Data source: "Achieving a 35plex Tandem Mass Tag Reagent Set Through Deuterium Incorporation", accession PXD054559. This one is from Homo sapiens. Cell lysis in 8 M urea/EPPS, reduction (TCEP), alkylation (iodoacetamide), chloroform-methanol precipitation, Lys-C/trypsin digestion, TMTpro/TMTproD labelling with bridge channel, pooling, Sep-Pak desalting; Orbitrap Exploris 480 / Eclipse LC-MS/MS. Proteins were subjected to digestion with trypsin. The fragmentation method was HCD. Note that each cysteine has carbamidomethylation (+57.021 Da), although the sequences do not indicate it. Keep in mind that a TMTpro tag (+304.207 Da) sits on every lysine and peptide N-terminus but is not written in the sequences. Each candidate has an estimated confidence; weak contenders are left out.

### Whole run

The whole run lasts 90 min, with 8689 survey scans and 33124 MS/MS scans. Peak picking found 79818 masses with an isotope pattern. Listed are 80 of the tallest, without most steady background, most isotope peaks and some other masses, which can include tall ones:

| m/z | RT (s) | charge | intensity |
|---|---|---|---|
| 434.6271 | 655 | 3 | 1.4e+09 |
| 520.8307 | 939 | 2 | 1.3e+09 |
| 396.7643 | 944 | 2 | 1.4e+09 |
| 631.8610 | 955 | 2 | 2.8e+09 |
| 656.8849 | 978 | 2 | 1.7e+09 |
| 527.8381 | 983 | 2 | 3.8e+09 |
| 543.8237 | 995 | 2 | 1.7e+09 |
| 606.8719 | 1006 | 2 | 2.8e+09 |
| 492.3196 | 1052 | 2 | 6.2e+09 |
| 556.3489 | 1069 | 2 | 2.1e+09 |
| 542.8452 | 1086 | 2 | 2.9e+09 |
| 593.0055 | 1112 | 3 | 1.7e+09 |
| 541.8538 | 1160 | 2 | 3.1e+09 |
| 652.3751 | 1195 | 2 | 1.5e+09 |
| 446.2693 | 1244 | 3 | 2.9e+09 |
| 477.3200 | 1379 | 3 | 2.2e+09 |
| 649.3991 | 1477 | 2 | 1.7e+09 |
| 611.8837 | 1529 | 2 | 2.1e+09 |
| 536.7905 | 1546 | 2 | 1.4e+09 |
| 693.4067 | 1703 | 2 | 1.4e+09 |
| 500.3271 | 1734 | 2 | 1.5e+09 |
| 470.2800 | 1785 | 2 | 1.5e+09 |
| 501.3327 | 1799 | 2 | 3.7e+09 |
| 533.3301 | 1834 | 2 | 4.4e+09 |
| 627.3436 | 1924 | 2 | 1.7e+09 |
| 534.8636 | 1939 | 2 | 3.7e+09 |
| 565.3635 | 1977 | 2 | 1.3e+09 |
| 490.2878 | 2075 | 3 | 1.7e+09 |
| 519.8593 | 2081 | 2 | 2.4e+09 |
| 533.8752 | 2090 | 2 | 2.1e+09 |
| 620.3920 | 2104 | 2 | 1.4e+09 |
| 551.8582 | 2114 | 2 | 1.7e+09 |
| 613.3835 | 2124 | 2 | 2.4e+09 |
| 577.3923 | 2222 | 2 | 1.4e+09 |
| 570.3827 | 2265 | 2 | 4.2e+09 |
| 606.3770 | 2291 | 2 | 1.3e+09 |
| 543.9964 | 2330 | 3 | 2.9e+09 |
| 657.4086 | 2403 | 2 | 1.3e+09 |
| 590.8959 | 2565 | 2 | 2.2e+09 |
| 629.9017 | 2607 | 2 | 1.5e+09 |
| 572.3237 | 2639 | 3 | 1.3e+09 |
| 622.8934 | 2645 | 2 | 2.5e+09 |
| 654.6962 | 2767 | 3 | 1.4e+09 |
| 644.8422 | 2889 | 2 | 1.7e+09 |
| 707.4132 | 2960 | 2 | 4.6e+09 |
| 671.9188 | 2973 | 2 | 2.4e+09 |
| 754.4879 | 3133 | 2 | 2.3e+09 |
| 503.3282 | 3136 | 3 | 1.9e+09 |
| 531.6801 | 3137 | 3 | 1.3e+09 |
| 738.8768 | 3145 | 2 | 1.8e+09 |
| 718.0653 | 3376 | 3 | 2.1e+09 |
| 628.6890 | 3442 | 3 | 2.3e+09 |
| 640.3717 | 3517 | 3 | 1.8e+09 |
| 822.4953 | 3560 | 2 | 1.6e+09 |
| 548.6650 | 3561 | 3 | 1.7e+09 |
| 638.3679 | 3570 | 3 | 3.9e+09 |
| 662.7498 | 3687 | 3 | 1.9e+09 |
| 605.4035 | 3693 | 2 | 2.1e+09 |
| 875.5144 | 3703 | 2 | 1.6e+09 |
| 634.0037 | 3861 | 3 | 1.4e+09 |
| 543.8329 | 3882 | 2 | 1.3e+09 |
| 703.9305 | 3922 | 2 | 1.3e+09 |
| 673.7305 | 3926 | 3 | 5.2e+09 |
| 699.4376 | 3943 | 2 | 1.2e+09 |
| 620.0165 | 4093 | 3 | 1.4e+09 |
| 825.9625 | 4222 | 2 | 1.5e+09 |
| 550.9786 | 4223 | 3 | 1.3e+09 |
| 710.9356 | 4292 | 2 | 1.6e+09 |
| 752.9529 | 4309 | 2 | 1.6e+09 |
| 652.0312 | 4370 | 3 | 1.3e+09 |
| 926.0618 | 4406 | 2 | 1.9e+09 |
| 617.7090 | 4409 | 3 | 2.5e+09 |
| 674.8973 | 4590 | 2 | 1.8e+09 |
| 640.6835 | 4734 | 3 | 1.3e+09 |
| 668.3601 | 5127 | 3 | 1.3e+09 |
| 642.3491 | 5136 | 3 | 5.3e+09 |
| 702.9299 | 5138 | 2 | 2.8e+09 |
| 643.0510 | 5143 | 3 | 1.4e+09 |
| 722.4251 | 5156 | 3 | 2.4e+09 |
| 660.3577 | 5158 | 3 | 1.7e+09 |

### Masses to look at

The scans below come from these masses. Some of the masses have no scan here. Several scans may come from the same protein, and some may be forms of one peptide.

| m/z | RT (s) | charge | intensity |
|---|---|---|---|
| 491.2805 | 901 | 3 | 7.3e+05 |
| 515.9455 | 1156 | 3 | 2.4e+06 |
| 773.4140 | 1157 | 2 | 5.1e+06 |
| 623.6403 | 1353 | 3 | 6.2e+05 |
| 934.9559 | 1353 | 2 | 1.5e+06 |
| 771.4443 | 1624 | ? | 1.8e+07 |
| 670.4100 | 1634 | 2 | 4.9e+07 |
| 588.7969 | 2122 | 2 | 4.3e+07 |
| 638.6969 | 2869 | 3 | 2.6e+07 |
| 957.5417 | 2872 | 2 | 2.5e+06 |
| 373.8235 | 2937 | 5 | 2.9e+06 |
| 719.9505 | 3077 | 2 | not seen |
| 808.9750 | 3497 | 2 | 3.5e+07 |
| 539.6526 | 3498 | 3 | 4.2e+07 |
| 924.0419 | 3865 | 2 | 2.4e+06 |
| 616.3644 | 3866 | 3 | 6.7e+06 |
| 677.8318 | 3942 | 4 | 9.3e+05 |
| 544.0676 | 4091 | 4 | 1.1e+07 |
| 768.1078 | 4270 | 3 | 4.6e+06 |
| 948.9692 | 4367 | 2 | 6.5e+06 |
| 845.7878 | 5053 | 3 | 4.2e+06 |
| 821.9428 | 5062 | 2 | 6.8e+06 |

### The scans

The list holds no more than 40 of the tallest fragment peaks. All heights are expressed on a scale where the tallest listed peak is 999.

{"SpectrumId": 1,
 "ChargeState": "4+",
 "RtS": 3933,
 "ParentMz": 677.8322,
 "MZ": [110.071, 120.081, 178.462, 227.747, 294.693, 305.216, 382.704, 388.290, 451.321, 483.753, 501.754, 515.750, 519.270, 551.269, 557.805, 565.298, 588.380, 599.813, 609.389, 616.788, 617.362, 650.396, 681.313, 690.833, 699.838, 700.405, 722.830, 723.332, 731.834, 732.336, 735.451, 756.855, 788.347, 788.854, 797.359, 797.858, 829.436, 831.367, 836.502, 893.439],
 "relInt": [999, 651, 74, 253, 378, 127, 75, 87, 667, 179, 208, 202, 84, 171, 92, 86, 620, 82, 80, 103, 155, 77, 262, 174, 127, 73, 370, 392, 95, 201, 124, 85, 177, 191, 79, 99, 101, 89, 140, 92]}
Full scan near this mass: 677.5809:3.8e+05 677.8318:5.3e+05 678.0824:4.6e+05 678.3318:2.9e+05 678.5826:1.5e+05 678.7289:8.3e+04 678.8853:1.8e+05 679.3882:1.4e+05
Putative peptide: PSQM[Oxidation]EHAMETMMFTFHK selected as M+1
Est. probability: 0.99
Protein: Protein S100-A10 (S100A10, P60903)
Ions assigned: {"110.071": "immonium H", "120.081": "immonium F", "294.693": "y2^2", "305.216": "intact tag", "451.321": "y1", "515.750": "b6^2", "551.269": "b7^2", "557.805": "y6^2", "588.380": "y2", "616.788": "b8^2", "617.362": "b3", "681.313": "b9^2", "722.830": "b10-18^2", "723.332": "b10-17^2", "731.834": "b10^2", "732.336": "b10^2 iso1", "735.451": "y3", "788.347": "b11-18^2", "788.854": "b11-17^2", "797.359": "b11^2", "797.858": "b11^2 iso1", "829.436": "b5-64", "836.502": "y4", "893.439": "b5"}

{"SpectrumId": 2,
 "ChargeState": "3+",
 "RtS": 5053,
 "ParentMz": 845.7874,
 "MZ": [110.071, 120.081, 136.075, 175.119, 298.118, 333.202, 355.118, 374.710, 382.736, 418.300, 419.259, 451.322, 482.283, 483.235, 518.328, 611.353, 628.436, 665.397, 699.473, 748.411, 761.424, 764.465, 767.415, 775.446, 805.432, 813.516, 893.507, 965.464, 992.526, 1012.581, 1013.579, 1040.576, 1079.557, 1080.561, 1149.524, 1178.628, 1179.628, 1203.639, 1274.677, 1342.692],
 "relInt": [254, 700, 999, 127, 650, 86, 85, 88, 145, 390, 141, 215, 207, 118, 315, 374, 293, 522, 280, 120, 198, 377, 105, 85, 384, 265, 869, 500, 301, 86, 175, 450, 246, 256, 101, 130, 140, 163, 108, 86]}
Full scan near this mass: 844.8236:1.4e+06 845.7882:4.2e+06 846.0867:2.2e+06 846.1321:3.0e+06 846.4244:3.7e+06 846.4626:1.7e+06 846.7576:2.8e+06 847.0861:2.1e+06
Putative peptide: LPLANMSYYVSPQAVDAVHR
Est. probability: 0.99
Protein: Intraflagellar transport protein 140 homolog (IFT140, Q96RY7)
Ions assigned: {"110.071": "immonium H", "136.075": "immonium Y", "175.119": "y1", "418.300": "b1", "482.283": "y4", "628.436": "b3", "699.473": "b4", "767.415": "y7", "813.516": "b5", "992.526": "y9", "1013.579": "b7-18", "1079.557": "y10", "1080.561": "y10 iso1", "1178.628": "y11", "1179.628": "y11 iso1"}

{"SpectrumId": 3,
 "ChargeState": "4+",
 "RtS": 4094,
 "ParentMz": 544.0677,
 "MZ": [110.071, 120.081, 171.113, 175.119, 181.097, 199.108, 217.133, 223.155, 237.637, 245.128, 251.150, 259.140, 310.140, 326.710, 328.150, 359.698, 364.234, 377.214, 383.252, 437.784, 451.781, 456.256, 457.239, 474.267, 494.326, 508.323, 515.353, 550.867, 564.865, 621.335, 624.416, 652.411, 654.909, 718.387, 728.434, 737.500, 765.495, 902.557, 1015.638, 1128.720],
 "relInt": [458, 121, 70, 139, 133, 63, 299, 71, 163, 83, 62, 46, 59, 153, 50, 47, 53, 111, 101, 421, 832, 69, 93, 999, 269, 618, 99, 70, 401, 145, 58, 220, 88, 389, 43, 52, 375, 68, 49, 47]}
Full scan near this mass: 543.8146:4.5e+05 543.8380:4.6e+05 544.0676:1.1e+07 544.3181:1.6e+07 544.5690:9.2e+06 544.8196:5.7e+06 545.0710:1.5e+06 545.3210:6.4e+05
Putative peptide: PLHLHIIPTEPFPTTR
Est. probability: 0.99
Protein: RNA helicase aquarius (AQR, O60306)
Ions assigned: {"110.071": "immonium H", "120.081": "immonium F", "171.113": "internal-PT-28", "175.119": "y1", "181.097": "internal-PT-18", "199.108": "internal-PT", "217.133": "internal-PF-28", "223.155": "internal-LH-28", "237.637": "y4^2", "245.128": "internal-PF", "251.150": "internal-LH", "259.140": "y2-17", "310.140": "internal-PTE-18", "326.710": "b3^2", "328.150": "internal-PTE", "359.698": "y6^2", "364.234": "internal-LHL", "377.214": "y3", "383.252": "b4^2", "451.781": "b5^2", "456.256": "y4-18", "457.239": "y4-17", "474.267": "y4", "508.323": "b6^2", "515.353": "b2", "564.865": "b7^2", "621.335": "y5", "624.416": "a3", "652.411": "b3", "654.909": "b9-18^2", "718.387": "y6", "728.434": "b10^2", "737.500": "a4", "765.495": "b4", "902.557": "b5", "1015.638": "b6", "1128.720": "b7"}

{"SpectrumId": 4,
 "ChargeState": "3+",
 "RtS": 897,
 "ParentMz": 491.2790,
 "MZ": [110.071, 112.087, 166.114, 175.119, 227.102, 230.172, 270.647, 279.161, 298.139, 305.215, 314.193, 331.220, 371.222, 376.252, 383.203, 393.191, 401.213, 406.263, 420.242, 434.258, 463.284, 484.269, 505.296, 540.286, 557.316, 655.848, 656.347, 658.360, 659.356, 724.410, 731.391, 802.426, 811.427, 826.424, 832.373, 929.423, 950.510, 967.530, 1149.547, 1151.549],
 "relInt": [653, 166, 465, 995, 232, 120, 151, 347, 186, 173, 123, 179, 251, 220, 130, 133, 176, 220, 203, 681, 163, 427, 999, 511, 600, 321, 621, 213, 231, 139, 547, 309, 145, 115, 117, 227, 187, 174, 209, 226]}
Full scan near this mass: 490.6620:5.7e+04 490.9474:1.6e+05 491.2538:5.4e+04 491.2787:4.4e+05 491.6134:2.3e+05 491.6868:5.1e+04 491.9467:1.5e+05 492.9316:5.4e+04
Putative peptide: AEPEAIPERR
Est. probability: 0.99
Protein: BLOC-2 complex member HPS3 (HPS3, Q969F9)
Ions assigned: {"112.087": "immonium R-17", "166.114": "y2^2", "175.119": "y1", "227.102": "internal-EP", "270.647": "y4-17^2", "279.161": "y4^2", "298.139": "internal-PEA", "305.215": "intact tag", "314.193": "y2-17", "331.220": "y2", "371.222": "y6^2", "376.252": "b1", "383.203": "internal-PER", "484.269": "y8^2", "505.296": "b2", "540.286": "y4-17", "557.316": "y4", "724.410": "y6-17", "731.391": "b4", "802.426": "b5", "950.510": "y8-17", "967.530": "y8"}

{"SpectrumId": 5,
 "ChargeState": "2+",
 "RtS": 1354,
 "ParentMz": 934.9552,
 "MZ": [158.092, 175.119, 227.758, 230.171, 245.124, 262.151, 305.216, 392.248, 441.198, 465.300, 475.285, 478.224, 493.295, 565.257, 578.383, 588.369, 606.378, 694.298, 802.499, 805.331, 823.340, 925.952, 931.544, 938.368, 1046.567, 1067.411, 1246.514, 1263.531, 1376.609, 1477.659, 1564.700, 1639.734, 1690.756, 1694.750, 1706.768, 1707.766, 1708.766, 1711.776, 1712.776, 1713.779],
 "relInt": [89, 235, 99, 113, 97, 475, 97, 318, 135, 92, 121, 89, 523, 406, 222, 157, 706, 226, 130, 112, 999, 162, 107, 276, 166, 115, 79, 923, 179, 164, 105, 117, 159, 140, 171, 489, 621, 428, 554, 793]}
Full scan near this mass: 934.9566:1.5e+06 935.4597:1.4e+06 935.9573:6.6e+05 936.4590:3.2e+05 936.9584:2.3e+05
Putative peptide: STLPVEDEESSESR
Est. probability: 0.99
Protein: General transcription factor II-I (GTF2I, P78347)
Ions assigned: {"158.092": "y1-17", "175.119": "y1", "245.124": "y2-17", "262.151": "y2", "305.216": "intact tag", "392.248": "b1", "441.198": "internal-PVED", "465.300": "a2", "475.285": "b2-18", "478.224": "y4", "493.295": "b2", "565.257": "y5", "578.383": "a3", "588.369": "b3-18", "606.378": "b3", "694.298": "y6", "802.499": "b5", "805.331": "y7-18", "823.340": "y7", "925.952": "precursor-18^2", "931.544": "b6", "938.368": "y8", "1046.567": "b7", "1067.411": "y9", "1246.514": "y11-17", "1263.531": "y11", "1376.609": "y12", "1477.659": "y13"}

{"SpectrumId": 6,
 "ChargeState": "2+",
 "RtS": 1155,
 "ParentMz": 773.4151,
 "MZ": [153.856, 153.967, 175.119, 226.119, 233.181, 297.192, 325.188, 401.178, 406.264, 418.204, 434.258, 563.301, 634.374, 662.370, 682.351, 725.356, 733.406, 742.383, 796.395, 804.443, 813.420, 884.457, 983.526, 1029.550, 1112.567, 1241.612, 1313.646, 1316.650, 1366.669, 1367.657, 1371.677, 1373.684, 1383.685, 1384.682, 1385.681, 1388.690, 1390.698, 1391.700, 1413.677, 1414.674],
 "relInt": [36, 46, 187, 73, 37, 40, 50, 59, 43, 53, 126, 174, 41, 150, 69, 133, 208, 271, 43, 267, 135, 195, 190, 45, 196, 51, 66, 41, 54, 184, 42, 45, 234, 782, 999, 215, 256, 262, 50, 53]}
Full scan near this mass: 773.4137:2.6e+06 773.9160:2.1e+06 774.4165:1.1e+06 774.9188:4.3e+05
Putative peptide: EEVAAPGAVGGER
Est. probability: 0.99
Protein: Protein FAM83H (FAM83H, Q6ZRV2)
Ions assigned: {"175.119": "y1", "226.119": "internal-APG", "325.188": "internal-PGAV", "401.178": "y4-17", "406.264": "a1", "418.204": "y4", "434.258": "b1", "563.301": "b2", "634.374": "a3", "662.370": "b3", "725.356": "y8-17", "733.406": "b4", "742.383": "y8", "796.395": "y9-17", "804.443": "b5", "813.420": "y9", "884.457": "y10", "983.526": "y11", "1029.550": "b8", "1112.567": "y12"}

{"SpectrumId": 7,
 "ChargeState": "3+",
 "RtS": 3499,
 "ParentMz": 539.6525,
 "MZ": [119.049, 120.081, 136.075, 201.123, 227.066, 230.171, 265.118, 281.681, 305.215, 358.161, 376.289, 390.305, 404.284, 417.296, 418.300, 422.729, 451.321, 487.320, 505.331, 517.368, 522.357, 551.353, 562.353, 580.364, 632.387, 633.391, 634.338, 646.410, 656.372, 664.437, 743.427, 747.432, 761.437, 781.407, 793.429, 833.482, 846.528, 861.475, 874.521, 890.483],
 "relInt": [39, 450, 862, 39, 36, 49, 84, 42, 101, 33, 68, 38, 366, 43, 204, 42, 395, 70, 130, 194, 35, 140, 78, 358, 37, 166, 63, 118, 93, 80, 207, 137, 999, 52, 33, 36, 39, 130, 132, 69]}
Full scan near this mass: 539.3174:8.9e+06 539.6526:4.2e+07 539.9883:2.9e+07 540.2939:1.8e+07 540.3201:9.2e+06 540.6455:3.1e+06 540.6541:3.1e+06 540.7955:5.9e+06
Putative peptide: VIEDIYEK
Est. probability: 0.99
Protein: RNA helicase aquarius (AQR, O60306)
Ions assigned: {"136.075": "immonium Y", "281.681": "y2-18^2", "305.215": "intact tag", "358.161": "internal-IED", "376.289": "a1", "404.284": "b1", "451.321": "y1", "517.368": "b2", "562.353": "y2-18", "580.364": "y2", "646.410": "b3", "743.427": "y3", "761.437": "b4", "846.528": "a5", "874.521": "b5"}

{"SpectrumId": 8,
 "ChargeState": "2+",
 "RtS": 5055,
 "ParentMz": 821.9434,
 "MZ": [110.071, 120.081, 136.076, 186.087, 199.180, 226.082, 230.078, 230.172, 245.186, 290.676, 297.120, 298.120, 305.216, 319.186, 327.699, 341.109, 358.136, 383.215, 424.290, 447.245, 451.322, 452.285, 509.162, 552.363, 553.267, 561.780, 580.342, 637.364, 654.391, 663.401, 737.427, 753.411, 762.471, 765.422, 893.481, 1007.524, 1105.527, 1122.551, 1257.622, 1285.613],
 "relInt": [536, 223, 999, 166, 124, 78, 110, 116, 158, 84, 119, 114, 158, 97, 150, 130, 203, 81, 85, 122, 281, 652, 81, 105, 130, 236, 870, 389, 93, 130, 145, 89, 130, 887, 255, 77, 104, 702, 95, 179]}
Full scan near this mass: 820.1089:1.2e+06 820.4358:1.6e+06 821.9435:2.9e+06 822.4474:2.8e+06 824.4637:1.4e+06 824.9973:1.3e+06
Putative peptide: FQGQQNDYILL
Est. probability: 0.99
Protein: RNA helicase aquarius (AQR, O60306)
Ions assigned: {"120.081": "immonium F", "136.076": "immonium Y", "186.087": "internal-QG", "230.078": "internal-ND", "245.186": "y2", "305.216": "intact tag", "358.136": "internal-QND", "424.290": "a1", "452.285": "b1", "580.342": "b2", "637.364": "b3", "737.427": "a4", "765.422": "b4", "893.481": "b5", "1007.524": "b6", "1105.527": "b7-17", "1122.551": "b7", "1257.622": "a8", "1285.613": "b8"}

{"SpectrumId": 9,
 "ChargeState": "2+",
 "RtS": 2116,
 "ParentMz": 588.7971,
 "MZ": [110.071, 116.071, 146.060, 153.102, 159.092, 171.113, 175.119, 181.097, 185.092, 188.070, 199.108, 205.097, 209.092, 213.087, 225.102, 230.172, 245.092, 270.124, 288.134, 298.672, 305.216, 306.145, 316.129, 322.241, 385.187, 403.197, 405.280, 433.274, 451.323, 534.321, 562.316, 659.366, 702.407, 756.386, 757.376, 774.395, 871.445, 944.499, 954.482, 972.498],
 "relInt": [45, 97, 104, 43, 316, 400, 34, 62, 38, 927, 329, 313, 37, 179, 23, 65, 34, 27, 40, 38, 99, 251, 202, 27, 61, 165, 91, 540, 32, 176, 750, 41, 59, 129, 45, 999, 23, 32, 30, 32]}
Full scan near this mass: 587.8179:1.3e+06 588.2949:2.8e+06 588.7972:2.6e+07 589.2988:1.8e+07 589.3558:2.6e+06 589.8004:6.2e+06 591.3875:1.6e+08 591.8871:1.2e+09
Putative peptide: QEPDPTW
Est. probability: 0.99
Protein: General transcription factor II-I (GTF2I, P78347)
Ions assigned: {"159.092": "immonium W", "171.113": "internal-PT-28", "181.097": "internal-PT-18", "185.092": "internal-PD-28", "199.108": "internal-PT", "205.097": "y1", "213.087": "internal-PD", "288.134": "y2-18", "305.216": "intact tag", "306.145": "y2", "385.187": "y3-18", "403.197": "y3", "405.280": "a1", "433.274": "b1", "534.321": "a2", "562.316": "b2", "659.366": "b3", "756.386": "b4-18", "757.376": "b4-17", "774.395": "b4", "871.445": "b5", "944.499": "a6", "954.482": "b6-18", "972.498": "b6"}

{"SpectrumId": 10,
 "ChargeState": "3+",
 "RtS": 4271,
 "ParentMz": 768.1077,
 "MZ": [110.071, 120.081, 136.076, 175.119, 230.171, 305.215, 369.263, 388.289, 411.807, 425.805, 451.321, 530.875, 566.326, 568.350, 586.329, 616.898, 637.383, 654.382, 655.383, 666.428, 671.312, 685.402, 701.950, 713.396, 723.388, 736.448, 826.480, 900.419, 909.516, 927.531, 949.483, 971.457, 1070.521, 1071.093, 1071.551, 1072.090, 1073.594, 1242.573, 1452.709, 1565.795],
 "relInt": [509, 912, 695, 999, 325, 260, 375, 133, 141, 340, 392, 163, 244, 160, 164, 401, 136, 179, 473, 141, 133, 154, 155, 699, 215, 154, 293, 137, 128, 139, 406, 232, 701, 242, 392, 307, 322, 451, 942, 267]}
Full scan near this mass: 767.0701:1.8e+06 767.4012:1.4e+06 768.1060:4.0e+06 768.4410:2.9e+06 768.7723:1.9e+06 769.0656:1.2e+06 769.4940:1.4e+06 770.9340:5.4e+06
Putative peptide: KLPIGDVATQYFADR
Est. probability: 0.99
Protein: T-complex protein 1 subunit eta (CCT7, Q99832)
Ions assigned: {"120.081": "immonium F", "136.076": "immonium Y", "175.119": "y1", "305.215": "intact tag", "369.263": "b1^2", "425.805": "b2^2", "530.875": "b4^2", "616.898": "b6^2", "666.428": "b7^2", "671.312": "y5", "701.950": "b8^2", "900.419": "y7", "971.457": "y8", "1070.521": "y9", "1242.573": "y11", "1452.709": "y13", "1565.795": "y14"}

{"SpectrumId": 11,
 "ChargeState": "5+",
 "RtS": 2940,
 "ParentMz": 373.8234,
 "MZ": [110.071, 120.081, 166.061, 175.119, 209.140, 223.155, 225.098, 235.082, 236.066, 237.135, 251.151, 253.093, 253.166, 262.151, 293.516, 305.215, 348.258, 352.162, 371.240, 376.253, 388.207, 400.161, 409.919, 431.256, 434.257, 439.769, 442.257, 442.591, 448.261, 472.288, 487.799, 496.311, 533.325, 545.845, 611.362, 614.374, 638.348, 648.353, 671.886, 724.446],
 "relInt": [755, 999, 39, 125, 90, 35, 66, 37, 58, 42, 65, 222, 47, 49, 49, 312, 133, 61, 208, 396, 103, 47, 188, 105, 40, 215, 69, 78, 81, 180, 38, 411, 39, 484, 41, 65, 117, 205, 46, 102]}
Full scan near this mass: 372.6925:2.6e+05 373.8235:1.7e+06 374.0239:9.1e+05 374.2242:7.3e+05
Putative peptide: AFDHVLHLRPLSR
Est. probability: 0.99
Protein: Nucleolar protein 6 (NOL6, Q9H6R4)
Ions assigned: {"110.071": "immonium H", "120.081": "immonium F", "175.119": "y1", "209.140": "internal-HV-28", "223.155": "internal-LH-28", "225.098": "internal-DH-28", "237.135": "internal-HV", "251.151": "internal-LH", "253.093": "internal-DH", "262.151": "y2", "293.516": "y7^3", "305.215": "intact tag", "348.258": "a1", "352.162": "internal-DHV", "371.240": "y6^2", "376.253": "b1", "388.207": "b4^2", "400.161": "internal-FDH", "409.919": "y10^3", "431.256": "y7-17^2", "439.769": "y7^2", "448.261": "y11^3", "472.288": "y4", "487.799": "y8-17^2", "496.311": "y8^2", "545.845": "y9^2", "611.362": "y5-17", "614.374": "y10^2", "638.348": "b3", "671.886": "y11^2", "724.446": "y6-17"}

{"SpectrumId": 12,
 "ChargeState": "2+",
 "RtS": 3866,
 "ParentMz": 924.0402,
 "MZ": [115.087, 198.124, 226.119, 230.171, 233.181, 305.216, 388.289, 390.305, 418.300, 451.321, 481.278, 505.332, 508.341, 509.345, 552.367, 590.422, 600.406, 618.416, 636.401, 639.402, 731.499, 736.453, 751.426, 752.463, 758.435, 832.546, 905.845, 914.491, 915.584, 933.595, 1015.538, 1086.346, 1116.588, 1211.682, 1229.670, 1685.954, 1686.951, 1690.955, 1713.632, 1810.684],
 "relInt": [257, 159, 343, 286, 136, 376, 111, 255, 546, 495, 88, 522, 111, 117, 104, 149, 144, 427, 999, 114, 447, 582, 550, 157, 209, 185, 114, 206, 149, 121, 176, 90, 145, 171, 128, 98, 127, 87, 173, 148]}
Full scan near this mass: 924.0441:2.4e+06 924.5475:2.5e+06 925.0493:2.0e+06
Putative peptide: ISILTTYN[Deamidated]GQK
Est. probability: 0.99
Protein: RNA helicase aquarius (AQR, O60306)
Ions assigned: {"305.216": "intact tag", "390.305": "a1", "418.300": "b1", "451.321": "y1", "505.332": "b2", "590.422": "a3", "600.406": "b3-18", "618.416": "b3", "636.401": "y3", "731.499": "b4", "751.426": "y4", "832.546": "b5", "914.491": "y5", "915.584": "b6-18", "933.595": "b6", "1015.538": "y6", "1116.588": "y7", "1211.682": "b8", "1229.670": "y8"}

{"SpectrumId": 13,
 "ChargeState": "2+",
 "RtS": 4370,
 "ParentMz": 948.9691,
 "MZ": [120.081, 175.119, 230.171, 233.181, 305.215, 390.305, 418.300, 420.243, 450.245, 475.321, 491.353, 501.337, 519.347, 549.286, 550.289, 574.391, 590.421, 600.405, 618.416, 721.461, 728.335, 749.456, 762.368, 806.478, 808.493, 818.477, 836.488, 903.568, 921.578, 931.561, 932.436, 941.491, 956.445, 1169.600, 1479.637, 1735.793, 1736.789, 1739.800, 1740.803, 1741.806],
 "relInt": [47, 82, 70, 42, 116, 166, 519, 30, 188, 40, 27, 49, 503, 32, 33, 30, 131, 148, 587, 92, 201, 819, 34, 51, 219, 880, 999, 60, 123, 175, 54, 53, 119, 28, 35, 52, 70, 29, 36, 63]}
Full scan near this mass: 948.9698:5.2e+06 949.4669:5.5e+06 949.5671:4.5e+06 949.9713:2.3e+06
Putative peptide: LSSSFDLDYDFQR
Est. probability: 0.75
Protein: Heterogeneous nuclear ribonucleoproteins C1/C2 (HNRNPC, P07910), if the peptide is right
Ions assigned: {"120.081": "immonium F", "175.119": "y1", "305.215": "intact tag", "390.305": "a1", "418.300": "b1", "450.245": "y3", "728.335": "y5", "941.491": "b6", "956.445": "y7", "1169.600": "b8", "1479.637": "y12"}

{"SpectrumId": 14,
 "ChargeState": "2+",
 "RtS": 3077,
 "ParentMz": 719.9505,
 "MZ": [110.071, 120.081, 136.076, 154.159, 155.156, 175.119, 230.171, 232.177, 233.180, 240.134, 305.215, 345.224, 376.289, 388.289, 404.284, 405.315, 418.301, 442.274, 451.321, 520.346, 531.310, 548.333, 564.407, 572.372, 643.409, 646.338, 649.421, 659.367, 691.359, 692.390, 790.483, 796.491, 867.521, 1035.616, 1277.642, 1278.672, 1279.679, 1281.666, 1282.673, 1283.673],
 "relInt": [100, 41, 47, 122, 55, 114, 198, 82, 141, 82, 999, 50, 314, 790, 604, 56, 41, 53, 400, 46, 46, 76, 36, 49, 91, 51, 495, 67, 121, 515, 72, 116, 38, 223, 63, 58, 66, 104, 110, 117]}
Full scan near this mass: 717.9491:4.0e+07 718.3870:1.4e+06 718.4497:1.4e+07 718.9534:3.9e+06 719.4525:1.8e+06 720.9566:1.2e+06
Putative peptide: VPAAFPTK
Est. probability: 0.99
Protein: Protein FAM83H (FAM83H, Q6ZRV2)
Ions assigned: {"120.081": "immonium F", "240.134": "internal-PAA", "305.215": "intact tag", "376.289": "a1", "404.284": "b1", "451.321": "y1", "572.372": "b3", "643.409": "b4", "649.421": "y3", "790.483": "b5", "796.491": "y4", "867.521": "y5", "1035.616": "y7"}

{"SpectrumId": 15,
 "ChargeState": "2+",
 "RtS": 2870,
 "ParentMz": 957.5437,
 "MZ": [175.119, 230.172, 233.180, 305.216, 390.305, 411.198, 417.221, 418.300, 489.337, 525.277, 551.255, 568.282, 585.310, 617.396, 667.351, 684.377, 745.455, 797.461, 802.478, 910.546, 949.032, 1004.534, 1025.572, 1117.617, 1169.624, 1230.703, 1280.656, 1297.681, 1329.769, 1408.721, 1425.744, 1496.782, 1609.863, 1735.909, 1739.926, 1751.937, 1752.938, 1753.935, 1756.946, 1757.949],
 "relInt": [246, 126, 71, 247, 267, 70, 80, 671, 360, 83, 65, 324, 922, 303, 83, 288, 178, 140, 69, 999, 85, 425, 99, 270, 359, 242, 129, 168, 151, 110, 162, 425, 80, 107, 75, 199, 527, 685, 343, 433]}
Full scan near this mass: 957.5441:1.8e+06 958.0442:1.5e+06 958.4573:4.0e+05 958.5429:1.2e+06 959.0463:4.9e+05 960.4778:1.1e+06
Putative peptide: LAQQGSDLIVPAGGQR
Est. probability: 0.99
Protein: Arfaptin-1 (ARFIP1, P53367)
Ions assigned: {"175.119": "y1", "305.216": "intact tag", "390.305": "a1", "411.198": "internal-PAGGQ", "417.221": "y4", "418.300": "b1", "489.337": "b2", "568.282": "y6-17", "585.310": "y6", "617.396": "b3", "667.351": "y7-17", "684.377": "y7", "745.455": "b4", "797.461": "y8", "802.478": "b5", "910.546": "y9", "949.032": "precursor-17^2", "1004.534": "b7", "1025.572": "y10", "1117.617": "b8", "1169.624": "y12", "1230.703": "b9", "1280.656": "y13-17", "1297.681": "y13", "1329.769": "b10", "1408.721": "y14-17", "1425.744": "y14", "1496.782": "y15"}

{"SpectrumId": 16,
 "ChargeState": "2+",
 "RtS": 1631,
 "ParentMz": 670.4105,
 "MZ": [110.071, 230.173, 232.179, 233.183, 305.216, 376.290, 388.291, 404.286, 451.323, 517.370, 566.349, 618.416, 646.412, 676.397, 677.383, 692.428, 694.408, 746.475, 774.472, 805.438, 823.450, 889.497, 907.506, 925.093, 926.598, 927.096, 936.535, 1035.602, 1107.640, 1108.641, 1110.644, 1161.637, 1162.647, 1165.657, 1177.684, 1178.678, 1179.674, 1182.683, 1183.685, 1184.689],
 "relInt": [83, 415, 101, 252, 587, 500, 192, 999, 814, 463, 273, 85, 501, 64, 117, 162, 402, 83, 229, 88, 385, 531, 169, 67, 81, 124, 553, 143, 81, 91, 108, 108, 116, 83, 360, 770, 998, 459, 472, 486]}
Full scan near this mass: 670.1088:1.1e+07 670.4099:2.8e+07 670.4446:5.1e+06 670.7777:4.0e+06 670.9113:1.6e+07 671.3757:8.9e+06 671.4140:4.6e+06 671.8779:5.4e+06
Putative peptide: VLEAGDK
Est. probability: 0.98
Protein: Actin-binding LIM protein 1 (ABLIM1, O14639)
Ions assigned: {"305.216": "intact tag", "376.290": "a1", "404.286": "b1", "451.323": "y1", "517.370": "b2", "566.349": "y2", "618.416": "a3", "646.412": "b3", "676.397": "y4-18", "677.383": "y4-17", "694.408": "y4", "746.475": "a5", "774.472": "b5", "805.438": "y5-18", "823.450": "y5", "889.497": "b6", "936.535": "y6"}

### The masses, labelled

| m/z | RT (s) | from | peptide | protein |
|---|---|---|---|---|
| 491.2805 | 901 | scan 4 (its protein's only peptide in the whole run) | AEPEAIPERR | HPS3 (rests on one peptide) |
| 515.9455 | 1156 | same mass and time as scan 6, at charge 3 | EEVAAPGAVGGER | FAM83H |
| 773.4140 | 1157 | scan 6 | EEVAAPGAVGGER | FAM83H |
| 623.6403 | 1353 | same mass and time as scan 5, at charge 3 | STLPVEDEESSESR | GTF2I |
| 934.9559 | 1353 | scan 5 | STLPVEDEESSESR | GTF2I |
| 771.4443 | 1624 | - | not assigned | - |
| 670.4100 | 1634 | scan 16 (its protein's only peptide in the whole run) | VLEAGDK | ABLIM1 (rests on one peptide) |
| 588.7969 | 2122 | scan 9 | QEPDPTW | GTF2I |
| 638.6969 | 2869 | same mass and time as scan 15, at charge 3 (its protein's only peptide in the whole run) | LAQQGSDLIVPAGGQR | ARFIP1 (rests on one peptide) |
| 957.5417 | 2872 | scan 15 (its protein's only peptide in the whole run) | LAQQGSDLIVPAGGQR | ARFIP1 (rests on one peptide) |
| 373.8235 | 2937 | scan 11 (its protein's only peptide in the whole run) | AFDHVLHLRPLSR | NOL6 (rests on one peptide) |
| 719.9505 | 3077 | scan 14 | VPAAFPTK | FAM83H |
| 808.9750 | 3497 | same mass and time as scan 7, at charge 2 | VIEDIYEK | AQR |
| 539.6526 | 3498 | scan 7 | VIEDIYEK | AQR |
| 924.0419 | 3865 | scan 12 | ISILTTYN[Deamidated]GQK | AQR |
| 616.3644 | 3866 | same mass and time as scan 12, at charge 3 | ISILTTYN[Deamidated]GQK | AQR |
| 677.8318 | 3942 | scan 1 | PSQM[Oxidation]EHAMETMMFTFHK selected as M+1 | S100A10 |
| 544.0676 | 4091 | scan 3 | PLHLHIIPTEPFPTTR | AQR |
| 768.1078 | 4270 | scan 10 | KLPIGDVATQYFADR | CCT7 |
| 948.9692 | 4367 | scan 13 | LSSSFDLDYDFQR (uncertain) | HNRNPC, if the peptide is right |
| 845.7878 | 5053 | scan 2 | LPLANMSYYVSPQAVDAVHR | IFT140 |
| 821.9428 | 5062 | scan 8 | FQGQQNDYILL | AQR |

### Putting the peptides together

- Scans 3, 7, 8 and 12: 4 peptides of RNA helicase aquarius (AQR, O60306). These scans cover residues 45-52, 1224-1234, 1263-1273 and 1327-1342 of its 1485 residues.
- Scans 5 and 9: 2 peptides of General transcription factor II-I (GTF2I, P78347). These scans cover residues 7-20 and 992-998 of its 998 residues.
- Scans 6 and 14: 2 peptides of Protein FAM83H (FAM83H, Q6ZRV2). These scans cover residues 632-639 and 771-783 of its 1179 residues.